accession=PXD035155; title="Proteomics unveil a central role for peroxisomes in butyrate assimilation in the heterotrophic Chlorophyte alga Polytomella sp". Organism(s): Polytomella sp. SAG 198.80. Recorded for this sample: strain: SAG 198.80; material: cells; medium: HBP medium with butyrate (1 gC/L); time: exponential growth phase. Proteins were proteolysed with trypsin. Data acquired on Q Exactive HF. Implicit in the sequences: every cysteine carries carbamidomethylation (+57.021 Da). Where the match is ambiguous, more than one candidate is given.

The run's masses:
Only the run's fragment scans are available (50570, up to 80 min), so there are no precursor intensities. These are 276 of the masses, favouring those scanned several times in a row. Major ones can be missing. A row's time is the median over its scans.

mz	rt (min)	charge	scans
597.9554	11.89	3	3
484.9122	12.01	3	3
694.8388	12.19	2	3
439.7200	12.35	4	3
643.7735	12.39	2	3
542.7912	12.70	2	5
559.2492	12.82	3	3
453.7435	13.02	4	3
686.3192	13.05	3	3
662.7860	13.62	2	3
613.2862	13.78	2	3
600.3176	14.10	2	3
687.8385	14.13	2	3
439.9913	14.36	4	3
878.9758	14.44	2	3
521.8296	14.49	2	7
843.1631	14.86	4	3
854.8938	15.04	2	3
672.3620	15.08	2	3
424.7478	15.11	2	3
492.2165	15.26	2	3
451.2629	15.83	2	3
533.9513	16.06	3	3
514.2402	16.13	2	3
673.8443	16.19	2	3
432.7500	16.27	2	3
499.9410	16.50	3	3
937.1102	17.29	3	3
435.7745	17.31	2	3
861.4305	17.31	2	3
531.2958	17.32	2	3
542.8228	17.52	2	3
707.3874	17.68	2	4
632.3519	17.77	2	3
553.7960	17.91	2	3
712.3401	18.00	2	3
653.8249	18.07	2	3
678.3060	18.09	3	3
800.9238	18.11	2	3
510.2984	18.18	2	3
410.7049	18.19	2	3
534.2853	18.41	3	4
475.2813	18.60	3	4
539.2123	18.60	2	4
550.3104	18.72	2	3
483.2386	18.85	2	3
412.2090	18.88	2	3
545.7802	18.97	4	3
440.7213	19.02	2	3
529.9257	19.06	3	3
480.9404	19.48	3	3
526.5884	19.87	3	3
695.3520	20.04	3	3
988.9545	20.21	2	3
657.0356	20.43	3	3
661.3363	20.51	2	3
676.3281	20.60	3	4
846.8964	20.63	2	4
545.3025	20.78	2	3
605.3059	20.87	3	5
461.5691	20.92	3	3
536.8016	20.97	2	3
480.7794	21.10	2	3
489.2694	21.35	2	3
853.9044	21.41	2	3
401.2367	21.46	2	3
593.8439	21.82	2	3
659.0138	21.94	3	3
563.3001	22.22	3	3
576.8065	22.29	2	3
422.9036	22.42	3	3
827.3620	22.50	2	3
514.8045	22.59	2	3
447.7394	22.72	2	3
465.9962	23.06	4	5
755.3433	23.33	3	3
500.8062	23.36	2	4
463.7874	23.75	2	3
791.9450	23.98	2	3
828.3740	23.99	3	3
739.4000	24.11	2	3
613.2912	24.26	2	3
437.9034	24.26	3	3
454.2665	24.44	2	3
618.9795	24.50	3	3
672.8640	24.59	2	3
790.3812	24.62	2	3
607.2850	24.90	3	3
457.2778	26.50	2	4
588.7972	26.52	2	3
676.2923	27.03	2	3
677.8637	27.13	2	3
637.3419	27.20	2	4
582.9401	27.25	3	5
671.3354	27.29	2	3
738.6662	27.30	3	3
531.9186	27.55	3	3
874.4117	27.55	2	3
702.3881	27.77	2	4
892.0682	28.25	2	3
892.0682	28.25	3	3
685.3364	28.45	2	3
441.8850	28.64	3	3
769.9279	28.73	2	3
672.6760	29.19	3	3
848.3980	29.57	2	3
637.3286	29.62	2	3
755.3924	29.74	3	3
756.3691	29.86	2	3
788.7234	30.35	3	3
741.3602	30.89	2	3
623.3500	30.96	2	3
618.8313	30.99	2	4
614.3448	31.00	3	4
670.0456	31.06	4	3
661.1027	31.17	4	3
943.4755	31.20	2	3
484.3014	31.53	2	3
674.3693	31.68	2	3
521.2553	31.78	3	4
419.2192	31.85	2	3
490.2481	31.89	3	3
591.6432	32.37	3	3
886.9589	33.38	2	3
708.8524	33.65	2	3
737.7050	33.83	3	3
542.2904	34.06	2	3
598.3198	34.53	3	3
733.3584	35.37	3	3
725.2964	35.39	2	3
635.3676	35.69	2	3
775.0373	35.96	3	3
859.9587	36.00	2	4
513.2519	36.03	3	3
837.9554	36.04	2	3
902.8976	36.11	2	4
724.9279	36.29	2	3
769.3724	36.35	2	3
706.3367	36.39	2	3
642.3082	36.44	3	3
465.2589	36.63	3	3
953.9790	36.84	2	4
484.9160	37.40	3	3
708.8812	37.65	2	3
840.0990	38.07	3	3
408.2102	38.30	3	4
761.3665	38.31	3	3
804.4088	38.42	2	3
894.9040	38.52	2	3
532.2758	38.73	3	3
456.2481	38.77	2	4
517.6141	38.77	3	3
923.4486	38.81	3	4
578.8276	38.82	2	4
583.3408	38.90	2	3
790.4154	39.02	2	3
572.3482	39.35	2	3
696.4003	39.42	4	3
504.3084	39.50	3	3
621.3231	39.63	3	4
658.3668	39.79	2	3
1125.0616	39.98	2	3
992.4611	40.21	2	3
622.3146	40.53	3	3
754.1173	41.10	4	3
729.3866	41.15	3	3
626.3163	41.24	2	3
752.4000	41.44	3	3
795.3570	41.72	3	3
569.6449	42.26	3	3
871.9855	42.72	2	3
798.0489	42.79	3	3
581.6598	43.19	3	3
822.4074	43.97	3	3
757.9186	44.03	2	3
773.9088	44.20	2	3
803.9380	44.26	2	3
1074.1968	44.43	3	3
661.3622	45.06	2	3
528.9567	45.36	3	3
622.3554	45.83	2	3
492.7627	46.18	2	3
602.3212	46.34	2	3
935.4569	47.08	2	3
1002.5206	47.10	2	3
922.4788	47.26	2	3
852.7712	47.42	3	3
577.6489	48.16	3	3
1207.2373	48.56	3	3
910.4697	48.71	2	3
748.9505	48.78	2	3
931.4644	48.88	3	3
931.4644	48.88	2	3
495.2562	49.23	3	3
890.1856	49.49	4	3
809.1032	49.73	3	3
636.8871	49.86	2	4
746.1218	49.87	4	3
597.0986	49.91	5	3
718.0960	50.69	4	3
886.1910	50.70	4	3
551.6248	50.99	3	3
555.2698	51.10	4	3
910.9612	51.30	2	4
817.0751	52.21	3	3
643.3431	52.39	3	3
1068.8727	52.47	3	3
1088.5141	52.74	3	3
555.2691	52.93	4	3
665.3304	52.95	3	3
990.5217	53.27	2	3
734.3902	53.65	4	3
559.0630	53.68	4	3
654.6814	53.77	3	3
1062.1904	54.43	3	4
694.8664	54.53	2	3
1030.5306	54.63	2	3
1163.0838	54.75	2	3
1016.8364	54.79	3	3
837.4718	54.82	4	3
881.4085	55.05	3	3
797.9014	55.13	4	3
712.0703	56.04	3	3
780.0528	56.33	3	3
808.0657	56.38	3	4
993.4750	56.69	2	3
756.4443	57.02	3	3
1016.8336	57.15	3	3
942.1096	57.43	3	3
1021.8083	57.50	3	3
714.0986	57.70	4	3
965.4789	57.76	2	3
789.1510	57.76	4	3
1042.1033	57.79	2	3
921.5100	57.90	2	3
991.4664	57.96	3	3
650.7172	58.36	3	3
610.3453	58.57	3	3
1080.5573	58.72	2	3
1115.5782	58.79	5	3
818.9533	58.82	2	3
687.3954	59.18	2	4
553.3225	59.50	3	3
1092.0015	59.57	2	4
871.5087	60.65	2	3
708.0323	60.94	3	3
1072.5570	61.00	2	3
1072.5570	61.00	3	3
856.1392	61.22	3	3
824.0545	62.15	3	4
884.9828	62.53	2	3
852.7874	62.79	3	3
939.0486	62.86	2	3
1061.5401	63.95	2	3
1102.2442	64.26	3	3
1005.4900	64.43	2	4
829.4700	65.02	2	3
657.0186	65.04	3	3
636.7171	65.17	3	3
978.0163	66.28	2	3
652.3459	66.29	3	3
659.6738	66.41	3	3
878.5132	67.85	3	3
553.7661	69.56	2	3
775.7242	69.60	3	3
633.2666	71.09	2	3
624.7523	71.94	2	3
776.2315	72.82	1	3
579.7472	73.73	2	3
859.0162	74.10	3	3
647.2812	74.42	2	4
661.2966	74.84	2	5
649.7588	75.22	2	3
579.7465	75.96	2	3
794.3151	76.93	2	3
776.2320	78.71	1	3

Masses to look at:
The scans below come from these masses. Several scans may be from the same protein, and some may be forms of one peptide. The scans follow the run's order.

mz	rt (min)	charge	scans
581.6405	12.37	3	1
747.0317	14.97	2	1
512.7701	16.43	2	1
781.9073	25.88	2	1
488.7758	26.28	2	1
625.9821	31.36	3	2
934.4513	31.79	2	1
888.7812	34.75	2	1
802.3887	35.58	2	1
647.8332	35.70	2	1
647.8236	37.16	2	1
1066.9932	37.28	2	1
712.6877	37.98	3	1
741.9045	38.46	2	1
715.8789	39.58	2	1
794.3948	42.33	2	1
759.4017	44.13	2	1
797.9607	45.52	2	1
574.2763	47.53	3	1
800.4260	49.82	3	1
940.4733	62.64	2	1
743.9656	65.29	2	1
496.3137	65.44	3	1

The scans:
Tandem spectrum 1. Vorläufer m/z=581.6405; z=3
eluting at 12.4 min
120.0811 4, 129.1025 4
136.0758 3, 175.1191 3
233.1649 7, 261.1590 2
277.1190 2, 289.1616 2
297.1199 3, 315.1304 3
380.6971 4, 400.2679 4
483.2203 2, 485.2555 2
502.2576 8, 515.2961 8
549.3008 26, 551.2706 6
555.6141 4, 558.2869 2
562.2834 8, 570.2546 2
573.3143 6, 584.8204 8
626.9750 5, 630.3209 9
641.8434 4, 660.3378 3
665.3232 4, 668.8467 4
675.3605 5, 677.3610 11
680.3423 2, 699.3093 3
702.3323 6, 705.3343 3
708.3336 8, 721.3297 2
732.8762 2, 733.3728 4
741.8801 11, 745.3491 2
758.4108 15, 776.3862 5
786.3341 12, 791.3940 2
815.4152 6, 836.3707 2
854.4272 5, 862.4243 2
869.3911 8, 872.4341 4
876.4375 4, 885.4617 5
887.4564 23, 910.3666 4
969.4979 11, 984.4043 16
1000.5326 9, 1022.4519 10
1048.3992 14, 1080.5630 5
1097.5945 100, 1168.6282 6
Candidates:
1. IFEANAPIEKDDRPK (99%)
Protein: leucine--tRNA ligase (PPAR00522_LOCUS6220, A0A7S0UUZ6, Polytomella parva)
Annotated peaks:
y3 400.2679
y4 515.2961
y5 630.3209
y6 758.4108
y7 887.4564
y8 1000.5326
y9 1097.5945
y9²⁺ 549.3008
y10 1168.6282
y10²⁺ 584.8204
y11²⁺ 641.8434
y12²⁺ 677.3610
y13²⁺ 741.8801
y14²⁺ 815.4152
b2 261.1590
y1-H2O 129.1025
y9-NH3 1080.5630
y12-NH3²⁺ 668.8467
y13-H2O²⁺ 732.8762
y13-NH3²⁺ 733.3728
a2 233.1649
int. FE 277.1190
int. EAN-H2O 297.1199
int. EAN 315.1304
imm(F) 120.0811

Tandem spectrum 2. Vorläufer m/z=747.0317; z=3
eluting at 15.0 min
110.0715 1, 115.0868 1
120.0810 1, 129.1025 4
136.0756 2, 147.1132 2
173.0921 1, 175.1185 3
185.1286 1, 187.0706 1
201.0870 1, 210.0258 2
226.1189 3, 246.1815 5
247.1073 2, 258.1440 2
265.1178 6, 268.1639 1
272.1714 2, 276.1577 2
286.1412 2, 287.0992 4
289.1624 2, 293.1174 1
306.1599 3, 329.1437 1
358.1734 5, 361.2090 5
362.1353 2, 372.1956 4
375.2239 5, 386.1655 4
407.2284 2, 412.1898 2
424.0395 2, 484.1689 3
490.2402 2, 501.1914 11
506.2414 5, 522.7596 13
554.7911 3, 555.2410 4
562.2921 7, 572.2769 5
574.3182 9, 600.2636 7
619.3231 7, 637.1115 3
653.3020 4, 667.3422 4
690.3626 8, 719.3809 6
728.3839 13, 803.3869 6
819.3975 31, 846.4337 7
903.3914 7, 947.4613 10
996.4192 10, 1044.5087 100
Candidates:
1. EYSSEGEKGKVPQEAIAEMR with an M+1 precursor (90%)
Protein: leucine--tRNA ligase (PPAR00522_LOCUS6220, A0A7S0UUZ6, Polytomella parva)
Annotated peaks:
y1 175.1185
y2 306.1599
y4 506.2414
y5 619.3231
y6 690.3626
y7 819.3975
y8 947.4613
y9 1044.5087
y9²⁺ 522.7596
b2 293.1174
b3-H2O 362.1353
a2 265.1178
int. EA-CO 173.0921
int. AI 185.1286
int. EG 187.0706
int. EA 201.0870
int. PQ 226.1189
int. EK 258.1440
int. QEA 329.1437
imm(Y) 136.0756

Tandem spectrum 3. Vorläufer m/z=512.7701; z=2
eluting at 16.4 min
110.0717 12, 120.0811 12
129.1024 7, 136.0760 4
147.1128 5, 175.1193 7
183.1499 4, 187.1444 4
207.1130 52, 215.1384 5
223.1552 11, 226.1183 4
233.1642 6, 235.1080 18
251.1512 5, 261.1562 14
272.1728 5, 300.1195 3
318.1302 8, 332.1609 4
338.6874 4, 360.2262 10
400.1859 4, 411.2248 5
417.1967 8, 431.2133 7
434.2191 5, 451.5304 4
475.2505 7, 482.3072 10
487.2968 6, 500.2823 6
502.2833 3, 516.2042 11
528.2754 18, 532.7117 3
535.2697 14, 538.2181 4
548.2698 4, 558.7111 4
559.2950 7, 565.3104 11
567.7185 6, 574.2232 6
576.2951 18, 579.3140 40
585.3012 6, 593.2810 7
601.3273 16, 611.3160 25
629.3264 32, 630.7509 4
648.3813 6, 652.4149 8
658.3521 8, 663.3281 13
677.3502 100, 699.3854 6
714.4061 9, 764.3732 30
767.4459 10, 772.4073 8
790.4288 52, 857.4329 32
Candidates:
1. SFITTDVNK (99%)
Protein: leucine--tRNA ligase (PPAR00522_LOCUS6220, A0A7S0UUZ6, Polytomella parva)
Annotated peaks:
y1 147.1128
y2 261.1562
y3 360.2262
y4 475.2505
y5 576.2951
y6 677.3502
y7 790.4288
b2 235.1080
b7 764.3732
y1-H2O 129.1024
a2 207.1130
int. IT-CO 187.1444
int. IT 215.1384
int. TTD-H2O 300.1195
int. TTD 318.1302
int. TTDV 417.1967
int. ITTD 431.2133
imm(F) 120.0811
Probable second peptide in the scan: ERIETIDPPAYTK (3+), giving y3 411.2248, b4 528.2754, y5 579.3140, b5 629.3264, b7 857.4329

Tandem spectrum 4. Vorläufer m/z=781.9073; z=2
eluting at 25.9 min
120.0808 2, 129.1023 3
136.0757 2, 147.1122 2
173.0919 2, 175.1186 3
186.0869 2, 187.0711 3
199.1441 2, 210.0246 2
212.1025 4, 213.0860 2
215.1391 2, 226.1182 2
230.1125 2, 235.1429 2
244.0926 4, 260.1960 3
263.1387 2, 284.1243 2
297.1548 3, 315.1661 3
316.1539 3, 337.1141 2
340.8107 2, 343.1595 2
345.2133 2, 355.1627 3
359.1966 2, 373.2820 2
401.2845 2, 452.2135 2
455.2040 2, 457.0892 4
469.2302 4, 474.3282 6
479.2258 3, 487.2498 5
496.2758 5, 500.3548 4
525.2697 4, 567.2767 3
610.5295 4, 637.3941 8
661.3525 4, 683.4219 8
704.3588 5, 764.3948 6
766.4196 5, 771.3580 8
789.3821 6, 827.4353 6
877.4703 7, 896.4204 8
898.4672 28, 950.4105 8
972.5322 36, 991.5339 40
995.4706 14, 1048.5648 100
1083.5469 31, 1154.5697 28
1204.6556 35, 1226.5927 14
Candidates:
1. ATGEGVGPQEYTLIK (99%)
Protein: leucine--tRNA ligase (PPAR00522_LOCUS6220, A0A7S0UUZ6, Polytomella parva)
Annotated peaks:
y1 147.1122
y2 260.1960
y3 373.2820
y4 474.3282
y5 637.3941
y8 991.5339
y8²⁺ 496.2758
y9 1048.5648
y11 1204.6556
b2 173.0919
b3 230.1125
y1-H2O 129.1023
y7-NH3 877.4703
b3-H2O 212.1025
int. GE 187.0711
int. TL 215.1391
int. PQ 226.1182
int. GEG 244.0926
int. GEGV 343.1595
int. PQE 355.1627
imm(Y) 136.0757

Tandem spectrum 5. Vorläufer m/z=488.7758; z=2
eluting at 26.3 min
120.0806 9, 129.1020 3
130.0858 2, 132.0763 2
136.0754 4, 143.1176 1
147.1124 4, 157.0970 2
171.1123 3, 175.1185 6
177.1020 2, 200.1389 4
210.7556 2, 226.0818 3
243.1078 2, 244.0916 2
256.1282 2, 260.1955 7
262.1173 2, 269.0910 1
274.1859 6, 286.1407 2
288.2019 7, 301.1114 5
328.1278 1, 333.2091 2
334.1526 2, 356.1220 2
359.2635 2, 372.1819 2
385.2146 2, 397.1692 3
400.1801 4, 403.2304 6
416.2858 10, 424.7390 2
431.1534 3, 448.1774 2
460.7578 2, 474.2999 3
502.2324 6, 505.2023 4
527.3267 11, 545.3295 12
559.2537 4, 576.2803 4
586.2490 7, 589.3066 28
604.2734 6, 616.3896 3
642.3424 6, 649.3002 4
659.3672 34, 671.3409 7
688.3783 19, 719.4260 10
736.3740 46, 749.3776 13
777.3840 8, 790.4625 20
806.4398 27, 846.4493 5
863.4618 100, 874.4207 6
Candidates:
1. LGFNEGVLK (99%)
Protein: leucine--tRNA ligase (PPAR00522_LOCUS6220, A0A7S0UUZ6, Polytomella parva)
Annotated peaks:
y1 147.1124
y2 260.1955
y3 359.2635
y4 416.2858
y5 545.3295
y6 659.3672
y7 806.4398
y8 863.4618
b2 171.1123
y1-H2O 129.1020
y1-NH3 130.0858
y6-NH3 642.3424
a2 143.1176
int. GV 157.0970
int. NE-H2O 226.0818
int. NE 244.0916
int. FN 262.1173
int. EGV 286.1407
int. NEG 301.1114
int. NEGV 400.1801
imm(F) 120.0806

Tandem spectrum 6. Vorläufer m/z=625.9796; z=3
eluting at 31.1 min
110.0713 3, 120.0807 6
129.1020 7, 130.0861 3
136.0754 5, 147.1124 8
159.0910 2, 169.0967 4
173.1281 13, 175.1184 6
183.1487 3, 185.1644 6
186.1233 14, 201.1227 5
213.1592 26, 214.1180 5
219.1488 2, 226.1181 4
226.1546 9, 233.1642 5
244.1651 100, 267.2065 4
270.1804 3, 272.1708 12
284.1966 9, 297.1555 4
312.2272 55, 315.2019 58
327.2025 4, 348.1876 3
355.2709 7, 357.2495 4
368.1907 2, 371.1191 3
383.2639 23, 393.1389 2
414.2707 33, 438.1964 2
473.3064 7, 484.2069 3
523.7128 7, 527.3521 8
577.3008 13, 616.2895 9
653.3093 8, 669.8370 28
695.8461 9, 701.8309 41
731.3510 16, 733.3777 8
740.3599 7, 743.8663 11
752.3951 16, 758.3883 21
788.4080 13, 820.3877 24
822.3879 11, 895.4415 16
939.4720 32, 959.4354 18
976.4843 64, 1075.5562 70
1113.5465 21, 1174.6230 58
Candidates:
1. NVLFPQAFHCTGM(ox)PIK (75%)
2. NVLFPQAFHCTGM(ox)IPK (10%)
Protein: leucine--tRNA ligase (PPAR00522_LOCUS6220, A0A7S0UUZ6, Polytomella parva), if the peptide is right
Annotated peaks (best match):
y1 147.1124
y3 357.2495
y7 822.3879
y8 959.4354
y11²⁺ 653.3093
y12²⁺ 701.8309
b2 214.1180
b3 327.2025
y1-H2O 129.1020
y1-NH3 130.0861
y7-CH4SO 758.3883
y8-CH4SO 895.4415
y10-CH4SO 1113.5465
y12-CH4SO²⁺ 669.8370
a2 186.1233
imm(H) 110.0713
imm(F) 120.0807

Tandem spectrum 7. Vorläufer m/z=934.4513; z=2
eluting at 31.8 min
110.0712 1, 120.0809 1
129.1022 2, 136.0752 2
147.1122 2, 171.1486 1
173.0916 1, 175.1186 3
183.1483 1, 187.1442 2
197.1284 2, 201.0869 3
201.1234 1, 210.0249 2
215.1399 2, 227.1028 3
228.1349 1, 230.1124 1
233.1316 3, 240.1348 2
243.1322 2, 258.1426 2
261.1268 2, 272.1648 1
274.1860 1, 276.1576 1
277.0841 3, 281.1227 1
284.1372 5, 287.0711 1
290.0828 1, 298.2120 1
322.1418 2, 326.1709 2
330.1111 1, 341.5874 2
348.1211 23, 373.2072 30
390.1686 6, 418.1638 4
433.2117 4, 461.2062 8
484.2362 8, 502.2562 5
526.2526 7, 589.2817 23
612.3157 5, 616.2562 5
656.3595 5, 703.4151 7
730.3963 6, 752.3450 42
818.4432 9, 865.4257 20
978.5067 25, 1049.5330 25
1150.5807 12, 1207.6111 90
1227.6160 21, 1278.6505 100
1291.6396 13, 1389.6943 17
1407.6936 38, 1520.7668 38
Candidates:
1. AEM(ox)LEAGTALLYSEPEK (99%)
Protein: leucine--tRNA ligase (PPAR00522_LOCUS6220, A0A7S0UUZ6, Polytomella parva)
Annotated peaks:
y1 147.1122
y2 276.1576
y3 373.2072
y4 502.2562
y5 589.2817
y6 752.3450
y7 865.4257
y8 978.5067
y9 1049.5330
y10 1150.5807
y11 1207.6111
y12 1278.6505
y13 1407.6936
y14 1520.7668
b2 201.0869
b3 348.1211
b4 461.2062
y1-H2O 129.1022
y2-H2O 258.1426
y4-H2O 484.2362
y13-H2O 1389.6943
b3-H2O 330.1111
b5-CH4SO 526.2526
a2 173.0916
a4 433.2117
int. LE-CO 215.1399
int. EP 227.1028
int. AGT 230.1124
int. M(ox)L-CO 233.1316
int. LE 243.1322
int. M(ox)L 261.1268
int. EM(ox) 277.0841
int. ALL 298.2120
int. EM(ox)L 390.1686
imm(Y) 136.0752

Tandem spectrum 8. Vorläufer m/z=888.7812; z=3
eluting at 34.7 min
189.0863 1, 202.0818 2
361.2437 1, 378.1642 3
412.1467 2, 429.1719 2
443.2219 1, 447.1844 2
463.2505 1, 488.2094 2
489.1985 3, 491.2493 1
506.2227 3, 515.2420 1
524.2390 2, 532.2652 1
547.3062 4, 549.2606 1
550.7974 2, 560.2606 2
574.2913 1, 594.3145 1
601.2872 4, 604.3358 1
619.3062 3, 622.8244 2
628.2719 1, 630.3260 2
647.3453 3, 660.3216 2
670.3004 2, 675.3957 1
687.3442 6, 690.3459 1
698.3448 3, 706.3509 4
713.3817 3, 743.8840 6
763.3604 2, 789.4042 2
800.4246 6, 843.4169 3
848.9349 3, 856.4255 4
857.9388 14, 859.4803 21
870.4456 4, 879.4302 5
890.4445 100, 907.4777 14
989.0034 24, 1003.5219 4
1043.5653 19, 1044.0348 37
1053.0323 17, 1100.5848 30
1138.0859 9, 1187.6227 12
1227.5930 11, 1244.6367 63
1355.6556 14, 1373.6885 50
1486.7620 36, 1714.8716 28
Candidates:
1. TSNSGIQYVDILEGSGPSPSKGETIK (99%)
Protein: peptidylprolyl isomerase (PPAR00522_LOCUS13563, A0A7S0YIP7, Polytomella parva)
Annotated peaks:
y3 361.2437
y5 547.3062
y6 675.3957
y8 859.4803
y10 1043.5653
y11 1100.5848
y11²⁺ 550.7974
y12 1187.6227
y12²⁺ 594.3145
y13 1244.6367
y13²⁺ 622.8244
y14 1373.6885
y14²⁺ 687.3442
y15 1486.7620
y15²⁺ 743.8840
y16²⁺ 800.4246
y17 1714.8716
y17²⁺ 857.9388
y18²⁺ 907.4777
y19²⁺ 989.0034
y20²⁺ 1053.0323
y22²⁺ 1138.0859
b2 189.0863
b5 447.1844
b6 560.2606
y14-H2O 1355.6556
y17-H2O²⁺ 848.9349
y20-H2O²⁺ 1044.0348
b5-H2O 429.1719
a6 532.2652
int. SN 202.0818
int. YVD 378.1642
int. YVDI 491.2493
int. QYVD 506.2227

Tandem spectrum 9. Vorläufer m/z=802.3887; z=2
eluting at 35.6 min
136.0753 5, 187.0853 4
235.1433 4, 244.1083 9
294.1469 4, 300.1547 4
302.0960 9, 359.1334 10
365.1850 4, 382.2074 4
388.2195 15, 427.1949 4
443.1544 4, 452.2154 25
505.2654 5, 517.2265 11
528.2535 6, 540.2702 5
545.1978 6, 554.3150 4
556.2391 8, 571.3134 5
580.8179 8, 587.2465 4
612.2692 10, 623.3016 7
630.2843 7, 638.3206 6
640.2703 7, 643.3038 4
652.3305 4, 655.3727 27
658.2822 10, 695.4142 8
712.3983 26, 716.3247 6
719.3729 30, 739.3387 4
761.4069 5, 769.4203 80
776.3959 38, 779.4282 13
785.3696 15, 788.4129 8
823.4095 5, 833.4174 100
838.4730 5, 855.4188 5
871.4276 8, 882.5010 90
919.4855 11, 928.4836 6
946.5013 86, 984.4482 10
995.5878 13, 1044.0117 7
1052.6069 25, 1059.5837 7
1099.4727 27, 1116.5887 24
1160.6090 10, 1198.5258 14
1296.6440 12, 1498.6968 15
Candidates:
1. GWDEGILGGPGISAM(ox)K (99%)
Protein: peptidylprolyl isomerase (PPAR00522_LOCUS13563, A0A7S0YIP7, Polytomella parva)
Annotated peaks:
y2 294.1469
y3 365.1850
y4 452.2154
y7 719.3729
y8 776.3959
y9 833.4174
y10 946.5013
y11 1059.5837
b2 244.1083
b3 359.1334
b5 545.1978
b6 658.2822
y4-CH4SO 388.2195
y7-CH4SO 655.3727
y8-CH4SO 712.3983
y9-CH4SO 769.4203
y10-CH4SO 882.5010
y10-H2O 928.4836
y11-CH4SO 995.5878
y12-CH4SO 1052.6069
b6-H2O 640.2703
a6 630.2843
int. EGI 300.1547
int. DEG 302.0960

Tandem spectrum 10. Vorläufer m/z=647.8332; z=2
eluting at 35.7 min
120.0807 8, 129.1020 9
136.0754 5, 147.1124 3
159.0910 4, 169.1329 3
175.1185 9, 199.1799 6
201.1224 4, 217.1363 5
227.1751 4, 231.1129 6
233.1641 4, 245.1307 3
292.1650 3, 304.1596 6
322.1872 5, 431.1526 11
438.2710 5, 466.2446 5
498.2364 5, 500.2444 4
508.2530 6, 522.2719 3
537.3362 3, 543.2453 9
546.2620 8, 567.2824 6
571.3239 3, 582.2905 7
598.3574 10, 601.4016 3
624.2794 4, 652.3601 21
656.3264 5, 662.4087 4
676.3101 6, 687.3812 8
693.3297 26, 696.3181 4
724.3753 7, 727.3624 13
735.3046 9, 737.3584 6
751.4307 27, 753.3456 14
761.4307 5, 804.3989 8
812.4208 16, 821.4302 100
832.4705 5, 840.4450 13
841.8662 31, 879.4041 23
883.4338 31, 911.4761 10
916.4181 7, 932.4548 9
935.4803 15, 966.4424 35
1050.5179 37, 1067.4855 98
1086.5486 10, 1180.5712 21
Candidates:
1. ILTSWFNGAER with an M+1 precursor (99%)
Protein: Major facilitator superfamily (MFS) profile domain-containing protein (PPAR00522_LOCUS10507, A0A7S0V090, Polytomella parva)
Annotated peaks:
y1 175.1185
y2 304.1596
y5 546.2620
y6 693.3297
y7 879.4041
y8 966.4424
y9 1067.4855
y10 1180.5712
b2 227.1751
y6-NH3 676.3101
a2 199.1799
imm(F) 120.0807
imm(W) 159.0910

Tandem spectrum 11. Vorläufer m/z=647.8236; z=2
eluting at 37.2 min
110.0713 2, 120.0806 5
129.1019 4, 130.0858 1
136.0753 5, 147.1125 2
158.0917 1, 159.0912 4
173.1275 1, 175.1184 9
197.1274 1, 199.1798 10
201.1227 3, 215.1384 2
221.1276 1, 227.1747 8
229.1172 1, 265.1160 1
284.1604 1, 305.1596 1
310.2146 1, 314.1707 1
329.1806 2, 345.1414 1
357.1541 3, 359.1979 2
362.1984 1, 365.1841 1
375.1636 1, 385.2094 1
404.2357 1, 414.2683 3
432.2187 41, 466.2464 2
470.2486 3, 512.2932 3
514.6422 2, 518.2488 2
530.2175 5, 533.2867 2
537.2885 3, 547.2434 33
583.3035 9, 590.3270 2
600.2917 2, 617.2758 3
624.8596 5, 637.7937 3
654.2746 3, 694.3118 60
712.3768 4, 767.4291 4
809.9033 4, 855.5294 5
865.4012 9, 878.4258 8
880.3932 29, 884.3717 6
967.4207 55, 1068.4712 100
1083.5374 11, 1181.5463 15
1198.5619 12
Candidates:
1. ILTSWFN(deam)GAER (99%)
Protein: Major facilitator superfamily (MFS) profile domain-containing protein (PPAR00522_LOCUS10507, A0A7S0V090, Polytomella parva)
Annotated peaks:
y1 175.1184
y4 432.2187
y5 547.2434
y6 694.3118
y7 880.3932
y8 967.4207
y9 1068.4712
y10 1181.5463
b2 227.1747
y1-NH3 158.0917
y5-NH3 530.2175
b3-H2O 310.2146
a2 199.1798
int. LT-H2O 197.1274
int. LT 215.1384
int. TSW-H2O 357.1541
int. TSW 375.1636
imm(F) 120.0806
imm(W) 159.0912

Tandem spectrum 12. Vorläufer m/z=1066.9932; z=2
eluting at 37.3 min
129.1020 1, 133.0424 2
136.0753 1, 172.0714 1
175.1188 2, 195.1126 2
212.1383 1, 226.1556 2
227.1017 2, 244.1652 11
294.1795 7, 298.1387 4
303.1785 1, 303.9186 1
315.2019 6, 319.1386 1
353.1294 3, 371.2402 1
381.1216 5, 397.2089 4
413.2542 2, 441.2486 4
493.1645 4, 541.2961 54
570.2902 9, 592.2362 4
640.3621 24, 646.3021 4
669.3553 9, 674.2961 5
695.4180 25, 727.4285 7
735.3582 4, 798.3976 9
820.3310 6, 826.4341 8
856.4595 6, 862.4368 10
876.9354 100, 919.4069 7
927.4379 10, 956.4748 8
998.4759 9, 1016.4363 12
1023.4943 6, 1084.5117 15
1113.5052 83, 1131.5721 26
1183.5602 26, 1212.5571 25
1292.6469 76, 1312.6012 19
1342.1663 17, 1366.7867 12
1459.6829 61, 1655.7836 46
Candidates:
1. YGCPPVFEVEEADVPEAPK (99%)
Protein: leucine--tRNA ligase (PPAR00522_LOCUS6220, A0A7S0UUZ6, Polytomella parva)
Annotated peaks:
y2 244.1652
y3 315.2019
y5 541.2961
y6 640.3621
y8 826.4341
y10 1084.5117
y13 1459.6829
y16²⁺ 876.9354
b3 381.1216
b6 674.2961
y1-H2O 129.1020
y2-H2O 226.1556
a3 353.1294
a6 646.3021
int. PP 195.1126
int. PE 227.1017
int. PPV 294.1795
int. PEA 298.1387
int. VPEA 397.2089
int. PPVF 441.2486
int. PPVFE 570.2902
int. PPVFEV 669.3553
imm(C(cam)) 133.0424
imm(Y) 136.0753

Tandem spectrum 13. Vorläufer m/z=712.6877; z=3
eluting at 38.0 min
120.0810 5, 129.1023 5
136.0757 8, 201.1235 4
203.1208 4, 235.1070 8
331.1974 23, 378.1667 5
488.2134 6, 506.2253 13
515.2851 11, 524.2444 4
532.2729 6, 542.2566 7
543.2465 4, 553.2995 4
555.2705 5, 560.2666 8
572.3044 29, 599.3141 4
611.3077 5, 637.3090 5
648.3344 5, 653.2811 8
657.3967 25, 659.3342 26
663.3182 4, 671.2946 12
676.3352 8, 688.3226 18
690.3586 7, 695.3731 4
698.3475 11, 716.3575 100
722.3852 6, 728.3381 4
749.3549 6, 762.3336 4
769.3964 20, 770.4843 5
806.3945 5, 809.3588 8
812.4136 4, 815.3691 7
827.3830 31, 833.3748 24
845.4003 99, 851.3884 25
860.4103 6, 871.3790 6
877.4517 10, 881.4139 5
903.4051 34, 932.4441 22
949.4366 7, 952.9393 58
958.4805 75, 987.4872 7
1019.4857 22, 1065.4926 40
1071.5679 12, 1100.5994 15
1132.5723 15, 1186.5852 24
Against scan 8, the neutral mass is about 528.28 Da lighter. Shared peaks include that scan's b6. Shifted by that mass: scan 8's y8 to 331.1974 (y3 here), y10 to 515.2851 (y5 here), y11 to 572.3044 (y6 here), y12 to 659.3342 (y7 here), y13 to 716.3575 (y8 here).
Candidates:
1. TSNSGIQYVDILEGSGPSPSK (99%)
Protein: peptidylprolyl isomerase (PPAR00522_LOCUS13563, A0A7S0YIP7, Polytomella parva)
Annotated peaks:
y3 331.1974
y5 515.2851
y6 572.3044
y7 659.3342
y8 716.3575
y9 845.4003
y10 958.4805
y11 1071.5679
y12 1186.5852
b6 560.2666
b7 688.3226
b8 851.3884
b10 1065.4926
y1-H2O 129.1023
y6-NH3 555.2705
y8-H2O 698.3475
y9-H2O 827.3830
b6-H2O 542.2566
b6-NH3 543.2465
b7-NH3 671.2946
b8-H2O 833.3748
b9-H2O 932.4441
a6 532.2729
int. YVD 378.1667
int. QYVD 506.2253
imm(Y) 136.0757

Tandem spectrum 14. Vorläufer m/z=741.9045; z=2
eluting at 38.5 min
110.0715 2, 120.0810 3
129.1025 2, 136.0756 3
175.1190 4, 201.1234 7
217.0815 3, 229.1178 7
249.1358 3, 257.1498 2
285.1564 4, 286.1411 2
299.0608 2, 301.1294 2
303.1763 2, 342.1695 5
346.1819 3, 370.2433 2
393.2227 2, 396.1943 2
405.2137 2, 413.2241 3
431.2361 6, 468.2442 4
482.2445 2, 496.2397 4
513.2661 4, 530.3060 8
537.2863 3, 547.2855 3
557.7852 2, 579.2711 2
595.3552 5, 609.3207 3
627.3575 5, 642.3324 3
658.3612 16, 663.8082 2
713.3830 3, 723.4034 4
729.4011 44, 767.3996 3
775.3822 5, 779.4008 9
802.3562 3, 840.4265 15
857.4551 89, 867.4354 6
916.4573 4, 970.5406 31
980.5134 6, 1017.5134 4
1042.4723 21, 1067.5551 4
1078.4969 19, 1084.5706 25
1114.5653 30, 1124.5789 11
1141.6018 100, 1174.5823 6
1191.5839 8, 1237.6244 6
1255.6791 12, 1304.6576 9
Candidates:
1. DLLGNIQAQVQQR (99%)
Protein: leucine--tRNA ligase (PPAR00522_LOCUS6220, A0A7S0UUZ6, Polytomella parva)
Annotated peaks:
y1 175.1190
y2 303.1763
y3 431.2361
y4 530.3060
y5 658.3612
y6 729.4011
y7 857.4551
y8 970.5406
y9 1084.5706
y10 1141.6018
b2 229.1178
b5 513.2661
y3-H2O 413.2241
y7-NH3 840.4265
y9-NH3 1067.5551
y10-NH3 1124.5789
b5-NH3 496.2397
b6-NH3 609.3207
a2 201.1234
int. LGN 285.1564

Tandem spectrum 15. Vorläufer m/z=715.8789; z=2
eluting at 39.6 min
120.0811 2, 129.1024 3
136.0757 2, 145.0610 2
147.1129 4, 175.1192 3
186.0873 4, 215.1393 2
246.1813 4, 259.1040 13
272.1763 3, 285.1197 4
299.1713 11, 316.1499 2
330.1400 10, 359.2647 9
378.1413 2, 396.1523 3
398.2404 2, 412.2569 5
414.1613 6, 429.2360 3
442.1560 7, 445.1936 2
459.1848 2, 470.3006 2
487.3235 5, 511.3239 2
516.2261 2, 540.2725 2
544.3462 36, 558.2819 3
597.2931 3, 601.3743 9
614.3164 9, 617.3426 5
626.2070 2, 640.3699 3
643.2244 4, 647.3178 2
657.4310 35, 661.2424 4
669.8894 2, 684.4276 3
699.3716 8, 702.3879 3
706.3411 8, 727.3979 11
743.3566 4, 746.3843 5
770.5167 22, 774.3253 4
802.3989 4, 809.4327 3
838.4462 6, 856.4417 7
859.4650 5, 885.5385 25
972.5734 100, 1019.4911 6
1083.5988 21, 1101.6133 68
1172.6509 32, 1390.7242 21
Candidates:
1. SGNAESDILGQLVK (99%)
Protein: Major facilitator superfamily (MFS) profile domain-containing protein (PPAR00522_LOCUS10507, A0A7S0V090, Polytomella parva)
Annotated peaks:
y1 147.1129
y2 246.1813
y3 359.2647
y4 487.3235
y5 544.3462
y6 657.4310
y7 770.5167
y8 885.5385
y9 972.5734
y10 1101.6133
y11 1172.6509
b2 145.0610
b3 259.1040
b4 330.1400
b5 459.1848
b7 661.2424
b8 774.3253
y1-H2O 129.1024
y4-NH3 470.3006
y10-H2O 1083.5988
b5-NH3 442.1560
int. NA 186.0873
int. LGQ 299.1713
int. SDI 316.1499
int. GQLV 398.2404
int. ILGQ 412.2569
int. SDIL 429.2360
int. ESDI 445.1936

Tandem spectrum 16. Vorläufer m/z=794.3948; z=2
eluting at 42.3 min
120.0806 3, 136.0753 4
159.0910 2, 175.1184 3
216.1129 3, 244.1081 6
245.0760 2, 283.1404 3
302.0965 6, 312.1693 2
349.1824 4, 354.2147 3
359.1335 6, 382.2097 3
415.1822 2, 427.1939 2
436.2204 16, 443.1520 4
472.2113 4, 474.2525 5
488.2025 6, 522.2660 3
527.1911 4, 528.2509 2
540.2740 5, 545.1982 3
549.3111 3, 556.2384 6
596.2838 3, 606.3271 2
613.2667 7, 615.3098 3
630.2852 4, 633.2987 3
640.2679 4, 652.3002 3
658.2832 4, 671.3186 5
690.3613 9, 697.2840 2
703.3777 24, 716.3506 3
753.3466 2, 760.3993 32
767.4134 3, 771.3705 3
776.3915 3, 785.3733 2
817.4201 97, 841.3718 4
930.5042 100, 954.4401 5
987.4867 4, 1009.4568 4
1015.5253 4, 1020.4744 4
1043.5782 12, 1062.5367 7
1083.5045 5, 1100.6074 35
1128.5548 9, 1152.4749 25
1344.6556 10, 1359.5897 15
Against scan 9, the neutral mass is about 15.99 Da lighter. Shared peaks include scan 9's b2, b3, b5 and b6. Moved by the same mass: that scan's y4 to 436.2204, y7 to 703.3777, y8 to 760.3993, y9 to 817.4201, y10 to 930.5042.
Candidates:
1. GWDEGILGGPGISAMK (99%)
Protein: peptidylprolyl isomerase (PPAR00522_LOCUS13563, A0A7S0YIP7, Polytomella parva)
Annotated peaks:
y4 436.2204
y5 549.3111
y6 606.3271
y7 703.3777
y8 760.3993
y9 817.4201
y10 930.5042
y11 1043.5782
y12 1100.6074
b2 244.1081
b3 359.1335
b5 545.1982
b6 658.2832
b7 771.3705
b5-H2O 527.1911
b6-H2O 640.2679
b7-H2O 753.3466
a2 216.1129
a6 630.2852
int. DE 245.0760
int. DEG 302.0965
int. DEGI 415.1822
imm(W) 159.0910

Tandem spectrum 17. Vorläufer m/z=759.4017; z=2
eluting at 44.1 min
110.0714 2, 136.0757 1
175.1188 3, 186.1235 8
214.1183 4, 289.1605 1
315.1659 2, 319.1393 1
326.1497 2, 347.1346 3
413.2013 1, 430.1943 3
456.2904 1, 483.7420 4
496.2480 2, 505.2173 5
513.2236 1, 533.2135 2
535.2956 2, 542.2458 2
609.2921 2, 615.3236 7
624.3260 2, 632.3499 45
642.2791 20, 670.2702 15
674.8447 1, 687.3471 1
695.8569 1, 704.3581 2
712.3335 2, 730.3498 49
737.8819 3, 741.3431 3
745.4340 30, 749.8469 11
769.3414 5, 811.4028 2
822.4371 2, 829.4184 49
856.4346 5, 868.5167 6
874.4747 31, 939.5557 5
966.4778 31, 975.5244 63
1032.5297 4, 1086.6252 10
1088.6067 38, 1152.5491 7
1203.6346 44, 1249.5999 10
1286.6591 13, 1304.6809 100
Candidates:
1. NVTDLTELPFVNR (99%)
Protein: Acetolactate synthase small subunit (A6XGU4, Polytomella parva)
Annotated peaks:
y1 175.1188
y2 289.1605
y4 535.2956
y5 632.3499
y6 745.4340
y7 874.4747
y8 975.5244
y9 1088.6067
y10 1203.6346
y11 1304.6809
b2 214.1183
b3 315.1659
b4 430.1943
y5-NH3 615.3236
b9-NH3 966.4778
a2 186.1235

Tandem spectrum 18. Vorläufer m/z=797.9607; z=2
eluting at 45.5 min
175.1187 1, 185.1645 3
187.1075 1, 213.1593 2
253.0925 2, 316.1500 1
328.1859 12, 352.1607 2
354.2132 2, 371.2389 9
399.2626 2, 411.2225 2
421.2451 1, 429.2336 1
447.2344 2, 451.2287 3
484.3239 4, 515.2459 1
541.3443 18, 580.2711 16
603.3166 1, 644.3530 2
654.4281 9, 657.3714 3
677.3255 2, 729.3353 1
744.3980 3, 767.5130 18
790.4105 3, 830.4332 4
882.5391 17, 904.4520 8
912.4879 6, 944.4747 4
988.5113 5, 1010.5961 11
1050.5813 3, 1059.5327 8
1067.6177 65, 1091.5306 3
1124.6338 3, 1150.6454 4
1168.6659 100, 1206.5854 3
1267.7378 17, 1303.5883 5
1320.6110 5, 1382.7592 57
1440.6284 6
Candidates:
1. VLDVTGQDLIGLPVR (99%)
Protein: leucine--tRNA ligase (PPAR00522_LOCUS6220, A0A7S0UUZ6, Polytomella parva)
Annotated peaks:
y1 175.1187
y3 371.2389
y4 484.3239
y5 541.3443
y6 654.4281
y7 767.5130
y8 882.5391
y9 1010.5961
y10 1067.6177
y11 1168.6659
y12 1267.7378
y13 1382.7592
b2 213.1593
b3 328.1859
y3-NH3 354.2132
y11-H2O 1150.6454
a2 185.1645
int. DVT 316.1500
int. LDVT 429.2336

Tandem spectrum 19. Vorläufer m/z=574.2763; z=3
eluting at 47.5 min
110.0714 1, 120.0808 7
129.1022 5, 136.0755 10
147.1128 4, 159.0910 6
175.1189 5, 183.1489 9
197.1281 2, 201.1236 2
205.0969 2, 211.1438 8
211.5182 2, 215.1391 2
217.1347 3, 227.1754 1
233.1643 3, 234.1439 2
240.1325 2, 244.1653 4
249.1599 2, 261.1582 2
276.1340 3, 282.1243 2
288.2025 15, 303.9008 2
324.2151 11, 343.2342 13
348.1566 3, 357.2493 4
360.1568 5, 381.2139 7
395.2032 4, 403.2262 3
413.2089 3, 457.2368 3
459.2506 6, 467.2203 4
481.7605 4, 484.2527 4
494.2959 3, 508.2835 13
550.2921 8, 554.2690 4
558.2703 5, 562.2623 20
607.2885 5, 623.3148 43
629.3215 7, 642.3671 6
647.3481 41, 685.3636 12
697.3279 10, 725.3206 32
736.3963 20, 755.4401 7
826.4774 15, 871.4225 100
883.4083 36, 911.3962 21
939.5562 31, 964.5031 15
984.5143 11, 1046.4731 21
Candidates:
1. REFEYWYPFDLR (99%)
Protein: leucine--tRNA ligase (PPAR00522_LOCUS6220, A0A7S0UUZ6, Polytomella parva)
Annotated peaks:
y1 175.1189
y2 288.2025
y3 403.2262
y4 550.2921
y5 647.3481
b4 562.2623
b5 725.3206
b6 911.3962
a5 697.3279
a6 883.4083
imm(F) 120.0808
imm(Y) 136.0755
imm(W) 159.0910

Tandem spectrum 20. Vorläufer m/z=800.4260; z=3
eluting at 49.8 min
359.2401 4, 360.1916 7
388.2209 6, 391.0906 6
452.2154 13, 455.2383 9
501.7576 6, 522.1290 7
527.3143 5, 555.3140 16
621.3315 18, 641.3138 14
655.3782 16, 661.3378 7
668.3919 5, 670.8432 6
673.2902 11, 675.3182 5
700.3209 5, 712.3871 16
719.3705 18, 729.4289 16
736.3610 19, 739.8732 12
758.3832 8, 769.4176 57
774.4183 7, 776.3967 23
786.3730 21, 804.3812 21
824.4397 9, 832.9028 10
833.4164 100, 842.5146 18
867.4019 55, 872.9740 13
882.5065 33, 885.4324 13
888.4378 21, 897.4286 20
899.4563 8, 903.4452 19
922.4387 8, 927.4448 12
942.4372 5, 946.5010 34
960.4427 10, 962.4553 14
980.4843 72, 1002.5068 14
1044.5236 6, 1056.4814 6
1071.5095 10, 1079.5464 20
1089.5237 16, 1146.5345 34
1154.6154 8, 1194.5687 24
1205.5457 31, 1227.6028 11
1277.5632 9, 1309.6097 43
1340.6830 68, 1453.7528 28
Relative to scan 9, this peptide measures about 795.49 Da heavier. Shared peaks include scan 9's y4, y7, y8, y9 and y10. Shifted by that mass: that scan's b3 to 1154.6154 (b11 here), b5 to 1340.6830 (b13 here), b6 to 1453.7528 (b14 here).
Candidates:
1. IGVGEVIKGWDEGILGGPGISAM(ox)K (90%)
Protein: peptidylprolyl isomerase (PPAR00522_LOCUS13563, A0A7S0YIP7, Polytomella parva)
Annotated peaks:
y4 452.2154
y7 719.3705
y7²⁺ 360.1916
y8 776.3967
y9 833.4164
y10 946.5010
b6 555.3140
b7 668.3919
b11 1154.6154
b13 1340.6830
b13²⁺ 670.8432
b14 1453.7528
y4-CH4SO 388.2209
y7-CH4SO 655.3782
y8-H2O 758.3832
y9-CH4SO 769.4176
y10-CH4SO 882.5065
a6 527.3143

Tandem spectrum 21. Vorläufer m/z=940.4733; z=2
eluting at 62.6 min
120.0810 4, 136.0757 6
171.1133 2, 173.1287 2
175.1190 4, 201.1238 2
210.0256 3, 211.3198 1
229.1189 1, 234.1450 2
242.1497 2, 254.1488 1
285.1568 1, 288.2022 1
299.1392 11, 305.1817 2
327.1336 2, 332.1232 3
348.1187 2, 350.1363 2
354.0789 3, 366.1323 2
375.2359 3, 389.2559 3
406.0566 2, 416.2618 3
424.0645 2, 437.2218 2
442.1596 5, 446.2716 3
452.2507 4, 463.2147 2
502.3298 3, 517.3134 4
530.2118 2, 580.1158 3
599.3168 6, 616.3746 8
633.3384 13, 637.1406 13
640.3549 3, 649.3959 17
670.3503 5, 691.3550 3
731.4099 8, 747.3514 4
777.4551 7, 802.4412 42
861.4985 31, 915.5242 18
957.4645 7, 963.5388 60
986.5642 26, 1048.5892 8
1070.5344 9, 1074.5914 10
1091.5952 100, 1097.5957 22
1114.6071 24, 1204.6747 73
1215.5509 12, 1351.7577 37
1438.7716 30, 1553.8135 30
Candidates:
1. YYDSFIQWQFLTLR (99%)
Protein: leucine--tRNA ligase (PPAR00522_LOCUS6220, A0A7S0UUZ6, Polytomella parva)
Annotated peaks:
y1 175.1190
y2 288.2022
y3 389.2559
y4 502.3298
y5 649.3959
y6 777.4551
y7 963.5388
y8 1091.5952
y9 1204.6747
y10 1351.7577
y11 1438.7716
y12 1553.8135
b2 327.1336
b3 442.1596
y8-NH3 1074.5914
a2 299.1392
int. IQ 242.1497
int. DSF-H2O 332.1232
int. DSF 350.1363
int. DSFI 463.2147
imm(F) 120.0810
imm(Y) 136.0757

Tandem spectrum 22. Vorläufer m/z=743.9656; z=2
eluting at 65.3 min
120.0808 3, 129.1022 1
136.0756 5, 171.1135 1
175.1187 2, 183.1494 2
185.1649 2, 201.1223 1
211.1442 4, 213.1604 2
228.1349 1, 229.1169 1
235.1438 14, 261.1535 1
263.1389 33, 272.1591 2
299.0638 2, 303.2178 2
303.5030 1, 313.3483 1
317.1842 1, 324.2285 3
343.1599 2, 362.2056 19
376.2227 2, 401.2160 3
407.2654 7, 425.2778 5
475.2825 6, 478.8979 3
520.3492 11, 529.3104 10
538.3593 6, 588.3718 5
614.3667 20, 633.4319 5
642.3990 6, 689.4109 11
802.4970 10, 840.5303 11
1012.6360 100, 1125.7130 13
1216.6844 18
Candidates:
1. VYVLPLLTILTNK (99%)
Protein: leucine--tRNA ligase (PPAR00522_LOCUS6220, A0A7S0UUZ6, Polytomella parva)
Annotated peaks:
y2 261.1535
y5 588.3718
y6 689.4109
y7 802.4970
b2 263.1389
b3 362.2056
b4 475.2825
b9 1012.6360
b10 1125.7130
y1-H2O 129.1022
a2 235.1438
int. LP-CO 183.1494
int. LP 211.1442
int. YVL 376.2227
int. PLLTI 538.3593
imm(Y) 136.0756

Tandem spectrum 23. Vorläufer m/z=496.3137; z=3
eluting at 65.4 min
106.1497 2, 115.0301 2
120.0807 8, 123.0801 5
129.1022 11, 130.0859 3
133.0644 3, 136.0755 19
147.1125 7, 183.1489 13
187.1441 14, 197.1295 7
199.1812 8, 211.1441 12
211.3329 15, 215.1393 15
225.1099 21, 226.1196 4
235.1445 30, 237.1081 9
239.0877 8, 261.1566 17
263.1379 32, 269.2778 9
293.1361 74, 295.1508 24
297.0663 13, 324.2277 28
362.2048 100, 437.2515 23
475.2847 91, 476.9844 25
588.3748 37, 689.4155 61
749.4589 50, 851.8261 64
The same neutral mass as scan 22, in a different charge state and at about the same time. Recurring here: that scan's b2, b3, b4, y2, y5 and y6.
Candidates:
1. VYVLPLLTILTNK (99%)
Protein: leucine--tRNA ligase (PPAR00522_LOCUS6220, A0A7S0UUZ6, Polytomella parva)
Annotated peaks:
y1 147.1125
y2 261.1566
y5 588.3748
y6 689.4155
b2 263.1379
b3 362.2048
b4 475.2847
y1-H2O 129.1022
y1-NH3 130.0859
a2 235.1445
int. LP-CO 183.1489
int. LT-CO 187.1441
int. LT-H2O 197.1295
int. LP 211.1441
int. LT 215.1393
int. LPL 324.2277
imm(Y) 136.0755

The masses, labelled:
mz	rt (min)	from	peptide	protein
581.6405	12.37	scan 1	IFEANAPIEKDDRPK	leucine--tRNA ligase (A0A7S0UUZ6)
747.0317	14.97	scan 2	EYSSEGEKGKVPQEAIAEMR with an M+1 precursor	leucine--tRNA ligase (A0A7S0UUZ6)
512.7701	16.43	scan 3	SFITTDVNK	leucine--tRNA ligase (A0A7S0UUZ6)
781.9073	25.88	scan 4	ATGEGVGPQEYTLIK	leucine--tRNA ligase (A0A7S0UUZ6)
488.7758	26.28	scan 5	LGFNEGVLK	leucine--tRNA ligase (A0A7S0UUZ6)
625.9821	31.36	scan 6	NVLFPQAFHCTGM(ox)PIK (uncertain)	leucine--tRNA ligase (A0A7S0UUZ6), if the peptide is right
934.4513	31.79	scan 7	AEM(ox)LEAGTALLYSEPEK	leucine--tRNA ligase (A0A7S0UUZ6)
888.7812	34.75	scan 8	TSNSGIQYVDILEGSGPSPSKGETIK	peptidylprolyl isomerase (A0A7S0YIP7)
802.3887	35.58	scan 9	GWDEGILGGPGISAM(ox)K	peptidylprolyl isomerase (A0A7S0YIP7)
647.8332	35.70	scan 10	ILTSWFNGAER with an M+1 precursor	Major facilitator superfamily (MFS) profile domain-containing protein (A0A7S0V090)
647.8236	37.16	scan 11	ILTSWFN(deam)GAER	Major facilitator superfamily (MFS) profile domain-containing protein (A0A7S0V090)
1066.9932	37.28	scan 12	YGCPPVFEVEEADVPEAPK	leucine--tRNA ligase (A0A7S0UUZ6)
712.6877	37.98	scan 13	TSNSGIQYVDILEGSGPSPSK	peptidylprolyl isomerase (A0A7S0YIP7)
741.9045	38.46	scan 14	DLLGNIQAQVQQR	leucine--tRNA ligase (A0A7S0UUZ6)
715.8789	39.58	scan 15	SGNAESDILGQLVK	Major facilitator superfamily (MFS) profile domain-containing protein (A0A7S0V090)
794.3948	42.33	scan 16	GWDEGILGGPGISAMK	peptidylprolyl isomerase (A0A7S0YIP7)
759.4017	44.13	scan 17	NVTDLTELPFVNR	Acetolactate synthase small subunit (A6XGU4)
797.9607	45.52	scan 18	VLDVTGQDLIGLPVR	leucine--tRNA ligase (A0A7S0UUZ6)
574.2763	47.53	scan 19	REFEYWYPFDLR	leucine--tRNA ligase (A0A7S0UUZ6)
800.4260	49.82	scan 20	IGVGEVIKGWDEGILGGPGISAM(ox)K	peptidylprolyl isomerase (A0A7S0YIP7)
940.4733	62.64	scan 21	YYDSFIQWQFLTLR	leucine--tRNA ligase (A0A7S0UUZ6)
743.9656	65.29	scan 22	VYVLPLLTILTNK	leucine--tRNA ligase (A0A7S0UUZ6)
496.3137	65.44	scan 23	VYVLPLLTILTNK	leucine--tRNA ligase (A0A7S0UUZ6)

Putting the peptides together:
- Scans 1, 2, 3, 4, 5, 7, 12, 14, 18, 19, 21, 22 and 23: 12 peptides of leucine--tRNA ligase (PPAR00522_LOCUS6220, A0A7S0UUZ6, Polytomella parva). These scans cover residues 15-27, 33-47, 113-131, 212-234, 262-276, 357-371, 380-392, 478-486, 504-520 and 651-682 of its 1124 residues. Scan 6 may belong here too.
- Scans 8, 9, 13, 16 and 20: 4 peptides of peptidylprolyl isomerase (PPAR00522_LOCUS13563, A0A7S0YIP7, Polytomella parva). These scans cover residues 48-73 and 100-123 of its 162 residues.
- Scans 10, 11 and 15: 2 peptides of Major facilitator superfamily (MFS) profile domain-containing protein (PPAR00522_LOCUS10507, A0A7S0V090, Polytomella parva). These scans cover residues 270-280 and 371-384 of its 598 residues.